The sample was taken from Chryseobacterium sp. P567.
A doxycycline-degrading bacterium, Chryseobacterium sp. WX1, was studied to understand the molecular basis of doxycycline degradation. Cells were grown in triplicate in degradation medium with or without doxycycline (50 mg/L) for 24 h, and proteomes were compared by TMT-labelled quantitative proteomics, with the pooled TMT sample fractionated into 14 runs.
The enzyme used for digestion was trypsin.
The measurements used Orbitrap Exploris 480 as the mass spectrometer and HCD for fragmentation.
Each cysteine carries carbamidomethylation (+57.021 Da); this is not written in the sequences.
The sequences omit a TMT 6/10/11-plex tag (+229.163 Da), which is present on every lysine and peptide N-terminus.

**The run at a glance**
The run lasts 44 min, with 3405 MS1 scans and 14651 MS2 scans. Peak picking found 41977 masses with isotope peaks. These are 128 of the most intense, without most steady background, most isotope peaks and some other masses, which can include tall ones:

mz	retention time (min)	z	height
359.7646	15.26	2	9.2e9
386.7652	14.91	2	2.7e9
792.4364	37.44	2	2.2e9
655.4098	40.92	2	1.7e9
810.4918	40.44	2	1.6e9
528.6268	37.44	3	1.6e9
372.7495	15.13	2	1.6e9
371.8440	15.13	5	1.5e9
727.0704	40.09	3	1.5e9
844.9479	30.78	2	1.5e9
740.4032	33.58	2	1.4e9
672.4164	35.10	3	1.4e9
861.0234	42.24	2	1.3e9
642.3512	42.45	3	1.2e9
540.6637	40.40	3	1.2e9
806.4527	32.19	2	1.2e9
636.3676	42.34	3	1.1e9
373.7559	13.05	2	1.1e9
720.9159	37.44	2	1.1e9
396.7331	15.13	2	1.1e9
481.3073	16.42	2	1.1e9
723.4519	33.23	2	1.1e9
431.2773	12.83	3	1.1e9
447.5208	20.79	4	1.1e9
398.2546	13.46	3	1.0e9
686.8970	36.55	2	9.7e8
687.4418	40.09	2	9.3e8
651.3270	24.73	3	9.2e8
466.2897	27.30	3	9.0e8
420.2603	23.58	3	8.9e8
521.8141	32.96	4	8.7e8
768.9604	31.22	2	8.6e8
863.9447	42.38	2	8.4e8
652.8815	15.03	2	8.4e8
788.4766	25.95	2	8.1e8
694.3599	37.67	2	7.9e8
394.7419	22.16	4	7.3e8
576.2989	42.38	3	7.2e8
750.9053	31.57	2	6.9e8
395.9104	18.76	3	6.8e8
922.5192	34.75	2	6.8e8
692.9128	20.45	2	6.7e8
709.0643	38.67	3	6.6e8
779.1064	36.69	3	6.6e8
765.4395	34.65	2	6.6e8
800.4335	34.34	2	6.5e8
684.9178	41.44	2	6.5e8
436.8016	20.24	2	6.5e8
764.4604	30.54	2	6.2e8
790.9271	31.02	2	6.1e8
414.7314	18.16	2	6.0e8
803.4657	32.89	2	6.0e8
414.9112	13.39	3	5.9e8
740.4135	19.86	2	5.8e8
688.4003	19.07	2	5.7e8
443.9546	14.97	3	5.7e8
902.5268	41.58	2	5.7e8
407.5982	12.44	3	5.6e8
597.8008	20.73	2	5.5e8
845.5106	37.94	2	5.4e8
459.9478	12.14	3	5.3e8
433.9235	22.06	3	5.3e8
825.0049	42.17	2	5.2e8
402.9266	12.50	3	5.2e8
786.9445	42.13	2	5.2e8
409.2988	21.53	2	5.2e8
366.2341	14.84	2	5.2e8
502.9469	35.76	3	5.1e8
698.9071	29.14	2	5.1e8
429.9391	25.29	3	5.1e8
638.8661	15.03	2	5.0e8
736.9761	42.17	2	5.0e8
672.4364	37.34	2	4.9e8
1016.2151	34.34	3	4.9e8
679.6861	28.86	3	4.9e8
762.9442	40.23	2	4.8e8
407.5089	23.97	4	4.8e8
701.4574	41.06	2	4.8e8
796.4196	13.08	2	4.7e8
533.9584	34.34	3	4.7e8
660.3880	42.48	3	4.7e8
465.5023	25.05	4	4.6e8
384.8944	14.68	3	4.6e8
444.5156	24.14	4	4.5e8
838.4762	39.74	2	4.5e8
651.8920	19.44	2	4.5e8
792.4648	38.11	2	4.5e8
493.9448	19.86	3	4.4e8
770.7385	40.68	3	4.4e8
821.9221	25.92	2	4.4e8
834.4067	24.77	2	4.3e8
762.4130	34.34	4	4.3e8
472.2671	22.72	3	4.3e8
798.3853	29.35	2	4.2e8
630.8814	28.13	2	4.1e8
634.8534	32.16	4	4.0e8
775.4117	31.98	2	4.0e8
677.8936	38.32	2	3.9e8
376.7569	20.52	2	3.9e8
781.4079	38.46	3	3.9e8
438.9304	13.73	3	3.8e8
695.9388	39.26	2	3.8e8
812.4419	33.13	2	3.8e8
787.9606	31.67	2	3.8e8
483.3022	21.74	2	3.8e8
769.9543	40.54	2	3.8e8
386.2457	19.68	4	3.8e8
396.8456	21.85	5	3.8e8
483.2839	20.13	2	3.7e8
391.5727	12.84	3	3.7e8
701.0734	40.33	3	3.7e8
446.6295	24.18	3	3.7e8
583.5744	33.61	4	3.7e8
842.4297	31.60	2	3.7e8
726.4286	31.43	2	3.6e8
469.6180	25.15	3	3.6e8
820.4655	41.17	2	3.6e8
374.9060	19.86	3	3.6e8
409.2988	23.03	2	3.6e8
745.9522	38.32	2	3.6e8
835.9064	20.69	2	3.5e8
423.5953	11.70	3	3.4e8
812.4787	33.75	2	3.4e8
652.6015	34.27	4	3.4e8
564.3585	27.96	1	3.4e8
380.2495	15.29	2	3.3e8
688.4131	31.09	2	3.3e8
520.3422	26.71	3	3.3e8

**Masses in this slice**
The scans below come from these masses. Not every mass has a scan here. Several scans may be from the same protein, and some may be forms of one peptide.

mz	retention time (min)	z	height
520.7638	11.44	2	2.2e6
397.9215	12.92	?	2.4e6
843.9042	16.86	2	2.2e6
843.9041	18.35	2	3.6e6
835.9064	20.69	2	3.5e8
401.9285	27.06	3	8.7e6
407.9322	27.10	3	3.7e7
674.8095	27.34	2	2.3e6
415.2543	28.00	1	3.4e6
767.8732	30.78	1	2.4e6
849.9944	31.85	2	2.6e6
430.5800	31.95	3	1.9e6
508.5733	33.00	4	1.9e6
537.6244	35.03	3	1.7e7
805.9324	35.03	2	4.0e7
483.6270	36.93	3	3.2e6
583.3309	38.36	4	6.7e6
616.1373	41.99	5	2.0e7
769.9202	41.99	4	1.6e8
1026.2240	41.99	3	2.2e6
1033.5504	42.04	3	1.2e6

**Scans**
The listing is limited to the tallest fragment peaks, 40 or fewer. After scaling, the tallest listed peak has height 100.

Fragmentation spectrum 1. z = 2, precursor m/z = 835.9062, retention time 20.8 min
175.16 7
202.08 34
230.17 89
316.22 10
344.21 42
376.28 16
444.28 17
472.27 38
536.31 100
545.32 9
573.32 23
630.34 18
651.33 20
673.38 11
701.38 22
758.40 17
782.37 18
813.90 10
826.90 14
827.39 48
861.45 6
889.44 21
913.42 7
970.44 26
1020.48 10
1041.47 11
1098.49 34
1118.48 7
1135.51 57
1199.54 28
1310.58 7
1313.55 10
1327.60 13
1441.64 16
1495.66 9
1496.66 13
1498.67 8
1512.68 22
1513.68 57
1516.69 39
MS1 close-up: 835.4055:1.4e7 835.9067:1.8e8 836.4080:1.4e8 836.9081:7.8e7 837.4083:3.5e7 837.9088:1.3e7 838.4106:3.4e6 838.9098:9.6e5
Proposed sequence: NQTGAGMMDCK - 0.99
Labelled peaks:
mz,ion
230.17,tag ion
316.22,a1
344.21,b1
376.28,y1
444.28,a2
472.27,b2
536.31,y2
545.32,a3
573.32,b3
630.34,b4
651.33,y3
673.38,a5
701.38,b5
758.40,b6
782.37,y4
826.90,parent-H2O++
827.39,parent-NH3++
861.45,a7
889.44,b7
913.42,y5
970.44,y6
1020.48,b8
1041.47,y7
1098.49,y8
1118.48,b9-NH3
1135.51,b9
1199.54,y9
1310.58,y10-NH3
1327.60,y10

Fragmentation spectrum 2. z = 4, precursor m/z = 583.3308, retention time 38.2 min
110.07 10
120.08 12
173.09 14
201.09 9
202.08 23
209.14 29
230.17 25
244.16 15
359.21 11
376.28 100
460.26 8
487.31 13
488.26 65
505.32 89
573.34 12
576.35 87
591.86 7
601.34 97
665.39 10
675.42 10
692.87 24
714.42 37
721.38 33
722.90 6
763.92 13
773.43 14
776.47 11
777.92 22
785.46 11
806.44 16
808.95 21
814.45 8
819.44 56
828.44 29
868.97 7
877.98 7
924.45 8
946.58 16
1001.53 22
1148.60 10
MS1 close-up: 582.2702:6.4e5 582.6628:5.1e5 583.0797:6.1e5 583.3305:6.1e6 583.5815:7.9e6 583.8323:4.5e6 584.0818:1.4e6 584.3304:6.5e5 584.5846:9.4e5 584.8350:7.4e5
Proposed sequence: EELLATDFHGVTVAEKL - 0.95 / EELLATDFHVGTVAEKL - 0.05
Labelled peaks (best match):
mz,ion
110.07,H immonium
120.08,F immonium
230.17,tag ion
359.21,b1
460.26,a2
488.26,b2
573.34,a3
591.86,y9++
601.34,b3
665.39,y10++
714.42,b4
721.38,b11++
722.90,y11++
773.43,y12++
785.46,b5
808.95,y13++
1001.53,b7
1148.60,b8

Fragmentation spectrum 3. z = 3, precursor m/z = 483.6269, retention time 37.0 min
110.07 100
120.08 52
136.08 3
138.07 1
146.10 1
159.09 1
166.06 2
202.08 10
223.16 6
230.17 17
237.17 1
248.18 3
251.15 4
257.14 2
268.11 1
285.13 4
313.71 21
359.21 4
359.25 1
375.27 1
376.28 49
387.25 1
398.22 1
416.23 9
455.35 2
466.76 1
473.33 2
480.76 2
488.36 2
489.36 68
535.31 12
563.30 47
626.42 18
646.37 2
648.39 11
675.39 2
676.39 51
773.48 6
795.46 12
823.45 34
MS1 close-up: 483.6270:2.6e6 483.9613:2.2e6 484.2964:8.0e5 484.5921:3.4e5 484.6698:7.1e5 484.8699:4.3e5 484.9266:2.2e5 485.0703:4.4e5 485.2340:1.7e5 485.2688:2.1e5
Proposed sequence: EGFLFHLK - 0.99
Labelled peaks:
mz,ion
110.07,H immonium
120.08,F immonium
223.16,int(HL-CO)
230.17,tag ion
251.15,int(HL)
257.14,int(FH-CO)
285.13,int(FH)
313.71,y3++
359.21,b1
359.25,y1-NH3
376.28,y1
387.25,y4++
398.22,b2-H2O
416.23,b2
480.76,b6++
489.36,y2
535.31,a3
563.30,b3
626.42,y3
648.39,a4
676.39,b4
773.48,y4
795.46,a5
823.45,b5

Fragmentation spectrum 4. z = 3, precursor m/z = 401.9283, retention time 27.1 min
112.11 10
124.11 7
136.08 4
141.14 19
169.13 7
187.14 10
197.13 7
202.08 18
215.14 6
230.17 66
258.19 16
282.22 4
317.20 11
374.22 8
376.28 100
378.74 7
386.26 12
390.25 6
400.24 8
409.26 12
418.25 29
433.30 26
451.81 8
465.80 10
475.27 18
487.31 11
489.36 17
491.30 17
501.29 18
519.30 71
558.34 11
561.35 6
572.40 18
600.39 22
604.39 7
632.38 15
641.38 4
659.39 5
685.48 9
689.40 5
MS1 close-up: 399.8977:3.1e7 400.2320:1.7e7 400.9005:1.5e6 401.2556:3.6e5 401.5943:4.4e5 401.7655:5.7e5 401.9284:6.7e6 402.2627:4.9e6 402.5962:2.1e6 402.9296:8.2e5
Proposed sequence: STTIT[Dehydrated]LK - 0.90
Labelled peaks:
mz,ion
169.13,int(IT[Dehydrated]-CO)
187.14,int(TI-CO)
197.13,int(IT[Dehydrated])
215.14,int(TI)
230.17,tag ion
317.20,b1
376.28,y1
390.25,a2
400.24,b2-H2O
418.25,b2
489.36,y2
491.30,a3
501.29,b3-H2O
519.30,b3
572.40,y3
604.39,a4
632.38,b4
685.48,y4

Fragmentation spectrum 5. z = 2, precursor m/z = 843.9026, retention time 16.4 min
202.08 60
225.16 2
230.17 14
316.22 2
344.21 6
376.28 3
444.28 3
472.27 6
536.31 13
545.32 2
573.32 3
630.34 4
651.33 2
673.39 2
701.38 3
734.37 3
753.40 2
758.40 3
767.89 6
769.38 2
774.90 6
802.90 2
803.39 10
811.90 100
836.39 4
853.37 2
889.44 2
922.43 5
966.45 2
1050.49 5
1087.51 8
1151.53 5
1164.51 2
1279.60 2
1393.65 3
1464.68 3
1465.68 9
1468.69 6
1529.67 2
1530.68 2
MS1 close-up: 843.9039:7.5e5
Compared with scan 1, this peptide measures about 15.99 Da heavier. Shared peaks include scan 1's b3, b4, b5, b6, b7, y1, y2 and y3.
Proposed sequence: NQTGAGMM[Oxidation]DCK - 0.95
Labelled peaks:
mz,ion
230.17,tag ion
316.22,a1
344.21,b1
376.28,y1
444.28,a2
472.27,b2
536.31,y2
545.32,a3
573.32,b3
630.34,b4
651.33,y3
673.39,a5
701.38,b5
734.37,y4-CH4SO
758.40,b6
811.90,parent-CH4SO++
889.44,b7
922.43,y6-CH4SO
1050.49,y8-CH4SO
1087.51,b9-CH4SO
1279.60,y10-CH4SO

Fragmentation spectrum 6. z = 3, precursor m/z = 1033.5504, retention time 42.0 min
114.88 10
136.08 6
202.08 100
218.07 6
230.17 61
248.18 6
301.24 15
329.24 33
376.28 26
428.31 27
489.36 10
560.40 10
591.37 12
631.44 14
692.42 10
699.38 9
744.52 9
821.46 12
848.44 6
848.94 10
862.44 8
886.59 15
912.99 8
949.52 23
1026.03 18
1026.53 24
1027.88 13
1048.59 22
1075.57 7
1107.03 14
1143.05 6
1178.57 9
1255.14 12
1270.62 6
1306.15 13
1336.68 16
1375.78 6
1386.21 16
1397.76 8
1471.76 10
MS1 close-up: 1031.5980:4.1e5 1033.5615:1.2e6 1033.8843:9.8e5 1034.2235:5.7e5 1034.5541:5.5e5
Proposed sequence: VVYTEQVPEIANEPNYDAALAALK plus a sodium ion in place of a proton (+21.982 Da), site not determined - 0.90
Labelled peaks:
mz,ion
136.08,Y immonium
230.17,tag ion
301.24,a1
329.24,b1
376.28,y1
428.31,b2
489.36,y2
560.40,y3
591.37,b3
631.44,y4
692.42,b4
699.38,y11++
744.52,y5
821.46,b5
886.59,y7
912.99,y15++
949.52,b6
1026.03,y17++
1026.53,y17++ M+1
1027.88,parent-NH3+++
1048.59,b7
1075.57,y18++
1397.76,y11

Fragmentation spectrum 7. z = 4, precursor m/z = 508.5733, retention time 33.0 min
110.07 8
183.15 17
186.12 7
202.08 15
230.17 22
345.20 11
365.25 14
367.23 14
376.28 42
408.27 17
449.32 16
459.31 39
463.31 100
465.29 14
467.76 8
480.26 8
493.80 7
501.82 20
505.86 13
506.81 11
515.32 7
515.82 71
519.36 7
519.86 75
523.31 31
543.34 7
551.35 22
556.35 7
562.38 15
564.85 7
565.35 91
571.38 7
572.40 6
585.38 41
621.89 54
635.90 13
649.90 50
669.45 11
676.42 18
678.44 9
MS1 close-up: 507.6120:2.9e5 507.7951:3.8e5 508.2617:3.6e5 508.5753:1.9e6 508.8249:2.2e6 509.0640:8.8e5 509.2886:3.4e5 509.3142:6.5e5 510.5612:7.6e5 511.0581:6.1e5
Proposed sequence: KLDNTVIINVSK - 0.99
Labelled peaks:
mz,ion
230.17,tag ion
376.28,y1
408.27,b3++
463.31,y2
465.29,b4++
506.81,b5-H2O++
515.82,b5++
543.34,y8-NH3++
556.35,b6-H2O++
562.38,y3
565.35,b6++
621.89,b7++
676.42,y4
678.44,b8++

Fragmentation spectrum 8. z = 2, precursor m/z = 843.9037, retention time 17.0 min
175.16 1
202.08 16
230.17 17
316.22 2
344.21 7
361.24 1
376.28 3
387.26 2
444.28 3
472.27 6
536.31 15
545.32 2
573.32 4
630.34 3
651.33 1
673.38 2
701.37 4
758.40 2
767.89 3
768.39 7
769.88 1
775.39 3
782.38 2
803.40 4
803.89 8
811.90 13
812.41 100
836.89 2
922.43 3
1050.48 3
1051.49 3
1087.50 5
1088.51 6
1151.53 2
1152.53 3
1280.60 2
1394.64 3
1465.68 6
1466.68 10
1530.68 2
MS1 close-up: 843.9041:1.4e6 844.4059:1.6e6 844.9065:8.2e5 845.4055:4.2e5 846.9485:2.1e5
Same precursor as scan 5. A modification may sit on another residue here, which would move the fragments between the two sites. Recurring here: that scan's b2, b3, b4, b5, b6, y1, y2 and y3.
Proposed sequence: NQTGAGM[Oxidation]MDCK - 0.85 / NQTGAGMM[Oxidation]DCK - 0.10
Labelled peaks (best match):
mz,ion
230.17,tag ion
316.22,a1
344.21,b1
376.28,y1
444.28,a2
472.27,b2
536.31,y2
545.32,a3
573.32,b3
630.34,b4
651.33,y3
673.38,a5
701.37,b5
758.40,b6
782.38,y4
811.90,parent-CH4SO++
922.43,y6-CH4SO
1050.48,y8-CH4SO
1051.49,y8-CH4SO M+1
1087.50,b9-CH4SO
1088.51,b9-CH4SO M+1

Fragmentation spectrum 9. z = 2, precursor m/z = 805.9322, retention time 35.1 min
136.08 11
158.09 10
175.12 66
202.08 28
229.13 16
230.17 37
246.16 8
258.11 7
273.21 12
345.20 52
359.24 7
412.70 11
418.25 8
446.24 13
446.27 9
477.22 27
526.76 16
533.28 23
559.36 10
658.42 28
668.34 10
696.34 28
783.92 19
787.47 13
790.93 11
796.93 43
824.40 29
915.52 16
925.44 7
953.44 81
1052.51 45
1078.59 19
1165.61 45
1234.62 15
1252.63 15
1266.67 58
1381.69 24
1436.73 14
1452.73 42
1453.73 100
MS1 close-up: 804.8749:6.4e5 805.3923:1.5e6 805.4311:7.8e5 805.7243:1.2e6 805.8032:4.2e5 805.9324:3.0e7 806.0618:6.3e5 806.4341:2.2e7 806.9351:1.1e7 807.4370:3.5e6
Proposed sequence: DTSYQEVLSLAR - 0.99
Labelled peaks:
mz,ion
136.08,Y immonium
158.09,y1-NH3
175.12,y1
229.13,y2-NH3
230.17,tag ion
246.16,y2
258.11,int(QE)
345.20,b1
359.24,y3
418.25,a2
446.24,b2
446.27,y4
533.28,b3
559.36,y5
658.42,y6
668.34,a4
696.34,b4
787.47,y7
796.93,parent-H2O++
824.40,b5
915.52,y8
925.44,a6
953.44,b6
1052.51,b7
1078.59,y9
1234.62,b9-H2O
1252.63,b9
1266.67,y11

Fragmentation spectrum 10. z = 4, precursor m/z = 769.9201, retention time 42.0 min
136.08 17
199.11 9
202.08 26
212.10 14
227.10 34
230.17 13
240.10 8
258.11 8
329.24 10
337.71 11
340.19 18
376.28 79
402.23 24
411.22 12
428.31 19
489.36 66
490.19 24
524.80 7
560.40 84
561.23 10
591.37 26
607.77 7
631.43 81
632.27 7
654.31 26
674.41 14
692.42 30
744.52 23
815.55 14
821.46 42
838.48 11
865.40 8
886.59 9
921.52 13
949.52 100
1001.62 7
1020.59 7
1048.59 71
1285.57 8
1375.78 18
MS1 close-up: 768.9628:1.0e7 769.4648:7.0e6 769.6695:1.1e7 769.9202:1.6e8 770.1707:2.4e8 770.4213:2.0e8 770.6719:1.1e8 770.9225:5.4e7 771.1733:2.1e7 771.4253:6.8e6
Compared with scan 6, this peptide measures about 21.98 Da lighter. Recurring here: scan 6's b6, b7, y1, y2, y3, y4, y5 and y7. Shifted by that mass: scan 6's y11 to 1375.78.
Proposed sequence: VVYTEQVPEIANEPNYDAALAALK - 0.99
Labelled peaks:
mz,ion
136.08,Y immonium
199.11,int(PE-CO)
212.10,int(PN)
227.10,int(PE)
230.17,tag ion
240.10,int(EQ-H2O)
258.11,int(EQ)
329.24,b1
340.19,int(PEI)
376.28,y1
411.22,int(PEIA)
428.31,b2
489.36,y2
490.19,int(PNYD)
560.40,y3
561.23,int(PNYDA)
591.37,b3
631.43,y4
632.27,int(PNYDAA)
654.31,int(PEIANE)
674.41,b4-H2O
692.42,b4
744.52,y5
815.55,y6
821.46,b5
886.59,y7
921.52,a6
949.52,b6
1001.62,y8
1020.59,a7
1048.59,b7
1375.78,y11

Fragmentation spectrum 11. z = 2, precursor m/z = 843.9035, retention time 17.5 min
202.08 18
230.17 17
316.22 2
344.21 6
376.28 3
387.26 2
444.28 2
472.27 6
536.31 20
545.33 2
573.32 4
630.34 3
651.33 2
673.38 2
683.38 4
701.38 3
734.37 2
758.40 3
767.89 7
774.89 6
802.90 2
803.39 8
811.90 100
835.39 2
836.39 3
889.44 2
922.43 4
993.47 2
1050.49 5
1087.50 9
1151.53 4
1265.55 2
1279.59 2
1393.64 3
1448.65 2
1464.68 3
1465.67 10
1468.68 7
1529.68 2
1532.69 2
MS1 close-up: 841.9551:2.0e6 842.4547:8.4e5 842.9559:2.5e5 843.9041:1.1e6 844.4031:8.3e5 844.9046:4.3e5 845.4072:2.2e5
Same precursor as scan 8. A modification may sit on another residue here, which would move the fragments between the two sites. Recurring here: scan 8's b2, b3, b4, b5, b6, y1, y2 and y3.
Proposed sequence: NQTGAGMM[Oxidation]DCK - 0.95
Labelled peaks:
mz,ion
230.17,tag ion
316.22,a1
344.21,b1
376.28,y1
444.28,a2
472.27,b2
536.31,y2
545.33,a3
573.32,b3
630.34,b4
651.33,y3
673.38,a5
701.38,b5
734.37,y4-CH4SO
758.40,b6
811.90,parent-CH4SO++
835.39,parent-NH3++
889.44,b7
922.43,y6-CH4SO
993.47,y7-CH4SO
1050.49,y8-CH4SO
1087.50,b9-CH4SO
1151.53,y9-CH4SO

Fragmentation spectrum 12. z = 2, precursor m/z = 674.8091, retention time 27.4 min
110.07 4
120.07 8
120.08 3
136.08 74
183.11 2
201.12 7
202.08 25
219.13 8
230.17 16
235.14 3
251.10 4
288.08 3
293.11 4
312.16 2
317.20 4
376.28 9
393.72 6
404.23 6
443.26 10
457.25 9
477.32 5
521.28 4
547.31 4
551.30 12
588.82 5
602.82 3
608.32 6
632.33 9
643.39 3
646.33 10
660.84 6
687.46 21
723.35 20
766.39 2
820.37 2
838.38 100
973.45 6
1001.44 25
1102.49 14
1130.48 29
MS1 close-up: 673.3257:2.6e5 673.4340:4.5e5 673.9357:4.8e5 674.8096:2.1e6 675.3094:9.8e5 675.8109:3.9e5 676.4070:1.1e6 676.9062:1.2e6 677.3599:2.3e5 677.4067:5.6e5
Proposed sequence: SSFGDDYEVT - 0.99
Labelled peaks:
mz,ion
120.07,y1
120.08,F immonium
136.08,Y immonium
201.12,y2-H2O
219.13,y2
230.17,tag ion
288.08,int(GDD)
293.11,int(YE)
317.20,b1
404.23,b2
551.30,b3
608.32,b4
723.35,b5
820.37,b6-H2O
838.38,b6
973.45,a7
1001.44,b7
1102.49,a8
1130.48,b8

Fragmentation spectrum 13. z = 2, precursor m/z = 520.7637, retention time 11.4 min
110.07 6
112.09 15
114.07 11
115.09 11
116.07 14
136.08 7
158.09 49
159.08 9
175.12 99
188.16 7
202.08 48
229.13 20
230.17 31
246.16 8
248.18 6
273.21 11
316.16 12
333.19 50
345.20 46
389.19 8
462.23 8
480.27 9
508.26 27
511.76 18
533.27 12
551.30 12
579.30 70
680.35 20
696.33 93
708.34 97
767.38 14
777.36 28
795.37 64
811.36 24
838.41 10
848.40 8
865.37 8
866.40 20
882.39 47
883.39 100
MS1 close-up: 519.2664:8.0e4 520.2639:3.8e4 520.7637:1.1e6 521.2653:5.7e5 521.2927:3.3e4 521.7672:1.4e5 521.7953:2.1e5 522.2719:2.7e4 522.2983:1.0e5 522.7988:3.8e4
Proposed sequence: DYAESAR - 0.99
Labelled peaks:
mz,ion
112.09,R-NH3 immonium
136.08,Y immonium
158.09,y1-NH3
159.08,int(SA)
175.12,y1
229.13,y2-NH3
230.17,tag ion
246.16,y2
316.16,y3-NH3
333.19,y3
345.20,b1
462.23,y4
480.27,a2
508.26,b2
511.76,parent-H2O++
533.27,y5
551.30,a3
579.30,b3
680.35,a4
696.33,y6
708.34,b4
767.38,a5
777.36,b5-H2O
795.37,b5
838.41,a6
848.40,b6-H2O
866.40,b6

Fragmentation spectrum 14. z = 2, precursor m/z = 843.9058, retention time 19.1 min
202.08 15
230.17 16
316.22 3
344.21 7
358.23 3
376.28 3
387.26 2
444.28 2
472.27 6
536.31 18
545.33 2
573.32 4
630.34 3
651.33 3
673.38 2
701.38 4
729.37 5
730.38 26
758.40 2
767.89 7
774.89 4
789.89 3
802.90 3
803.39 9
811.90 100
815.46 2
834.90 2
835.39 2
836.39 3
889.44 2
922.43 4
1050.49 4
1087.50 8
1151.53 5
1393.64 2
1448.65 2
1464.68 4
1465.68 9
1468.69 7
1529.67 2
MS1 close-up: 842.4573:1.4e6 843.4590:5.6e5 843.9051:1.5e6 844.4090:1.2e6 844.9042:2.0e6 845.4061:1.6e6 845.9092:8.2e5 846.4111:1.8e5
The same precursor as scan 8, but 2 min later. A modification may sit on another residue here, which would move the fragments between the two sites. Shared peaks include that scan's b2, b3, b4, b5, b6, y1, y2 and y3.
Proposed sequence: NQTGAGMM[Oxidation]DCK - 0.95
Labelled peaks:
mz,ion
230.17,tag ion
316.22,a1
344.21,b1
376.28,y1
444.28,a2
472.27,b2
536.31,y2
545.33,a3
573.32,b3
630.34,b4
651.33,y3
673.38,a5
701.38,b5
758.40,b6
811.90,parent-CH4SO++
834.90,parent-H2O++
835.39,parent-NH3++
889.44,b7
922.43,y6-CH4SO
1050.49,y8-CH4SO
1087.50,b9-CH4SO

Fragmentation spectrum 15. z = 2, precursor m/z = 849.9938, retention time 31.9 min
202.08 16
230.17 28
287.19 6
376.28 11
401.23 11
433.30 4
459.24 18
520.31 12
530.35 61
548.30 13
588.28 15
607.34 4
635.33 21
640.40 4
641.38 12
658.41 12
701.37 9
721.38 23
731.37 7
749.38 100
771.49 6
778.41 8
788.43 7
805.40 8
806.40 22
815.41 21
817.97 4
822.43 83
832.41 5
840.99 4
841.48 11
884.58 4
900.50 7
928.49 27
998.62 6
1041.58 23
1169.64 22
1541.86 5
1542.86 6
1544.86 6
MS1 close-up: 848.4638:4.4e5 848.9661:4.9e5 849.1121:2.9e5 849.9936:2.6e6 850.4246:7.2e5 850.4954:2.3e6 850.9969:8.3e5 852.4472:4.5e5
Proposed sequence: GGDEINLIQPGK - 0.99
Labelled peaks:
mz,ion
230.17,tag ion
287.19,b1
376.28,y1
433.30,y2
459.24,b3
530.35,y3
588.28,b4
640.40,y4-H2O
641.38,y4-NH3
658.41,y4
701.37,b5
771.49,y5
815.41,b6
840.99,parent-H2O++
841.48,parent-NH3++
884.58,y6
900.50,a7
928.49,b7
998.62,y7
1041.58,b8
1169.64,b9

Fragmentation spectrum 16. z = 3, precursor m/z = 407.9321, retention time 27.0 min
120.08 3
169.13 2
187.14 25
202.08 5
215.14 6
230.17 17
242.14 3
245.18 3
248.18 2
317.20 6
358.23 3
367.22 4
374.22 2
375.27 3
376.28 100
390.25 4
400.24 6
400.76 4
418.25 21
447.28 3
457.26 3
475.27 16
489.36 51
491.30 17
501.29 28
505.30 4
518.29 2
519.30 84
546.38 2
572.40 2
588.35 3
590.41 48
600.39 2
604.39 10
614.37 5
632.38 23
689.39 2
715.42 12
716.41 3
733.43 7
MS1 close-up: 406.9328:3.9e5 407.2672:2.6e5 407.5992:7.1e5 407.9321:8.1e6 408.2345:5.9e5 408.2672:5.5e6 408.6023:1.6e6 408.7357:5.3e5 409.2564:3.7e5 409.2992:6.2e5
Against scan 4, the neutral mass is about 18.01 Da heavier. The peaks in common include scan 4's b1, b2, b3, b4, y1 and y2. Shifted by that mass: scan 4's y3 to 590.41.
Proposed sequence: STTITLK - 0.99
Labelled peaks:
mz,ion
187.14,int(TI-CO)
215.14,int(TI)
230.17,tag ion
245.18,y2++
317.20,b1
376.28,y1
390.25,a2
400.24,b2-H2O
418.25,b2
489.36,y2
491.30,a3
501.29,b3-H2O
519.30,b3
572.40,y3-H2O
590.41,y3
604.39,a4
614.37,b4-H2O
632.38,b4
715.42,b5-H2O
733.43,b5

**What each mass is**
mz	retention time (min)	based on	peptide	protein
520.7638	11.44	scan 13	DYAESAR	holA
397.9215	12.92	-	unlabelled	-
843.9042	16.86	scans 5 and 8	NQTGAGMM[Oxidation]DCK	tsf
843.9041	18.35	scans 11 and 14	NQTGAGMM[Oxidation]DCK	tsf
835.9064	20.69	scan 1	NQTGAGMMDCK	tsf
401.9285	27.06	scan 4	STTIT[Dehydrated]LK	tpx
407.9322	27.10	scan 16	STTITLK	tpx
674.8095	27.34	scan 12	SSFGDDYEVT	tpx
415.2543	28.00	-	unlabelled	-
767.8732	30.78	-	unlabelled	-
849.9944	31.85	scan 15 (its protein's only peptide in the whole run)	GGDEINLIQPGK	PQQ-dependent sugar dehydrogenase (A0A411DPA1) (rests on one peptide)
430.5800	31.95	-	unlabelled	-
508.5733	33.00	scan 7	KLDNTVIINVSK	tpx
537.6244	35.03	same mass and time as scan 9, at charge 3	DTSYQEVLSLAR	holA
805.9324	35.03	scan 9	DTSYQEVLSLAR	holA
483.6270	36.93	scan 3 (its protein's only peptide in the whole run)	EGFLFHLK	Aminoglycoside phosphotransferase family protein (A0A411DMD0) (rests on one peptide)
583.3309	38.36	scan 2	EELLATDFHGVTVAEKL	a variant or close relative of tsf
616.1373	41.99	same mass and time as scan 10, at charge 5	VVYTEQVPEIANEPNYDAALAALK	tpx
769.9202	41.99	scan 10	VVYTEQVPEIANEPNYDAALAALK	tpx
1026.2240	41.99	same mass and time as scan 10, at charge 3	VVYTEQVPEIANEPNYDAALAALK	tpx
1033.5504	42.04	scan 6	VVYTEQVPEIANEPNYDAALAALK plus a sodium ion in place of a proton (+21.982 Da), site not determined	tpx

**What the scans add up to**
- Scans 1, 2, 5, 8, 11 and 14: 2 peptides of Elongation factor Ts (tsf, A0A411DHV7, Chryseobacterium indologenes) or of its close relatives.
- Scans 4, 6, 7, 10, 12 and 16: 4 peptides of Thiol peroxidase (tpx, A0A411DM60, Chryseobacterium indologenes). These scans cover residues 2-8, 74-85, 111-120 and 143-166 of its 166 residues.
- Scans 9 and 13: 2 peptides of DNA polymerase III subunit delta (holA, A0A411DKW2, Chryseobacterium indologenes). These scans cover residues 58-69 and 287-293 of its 345 residues.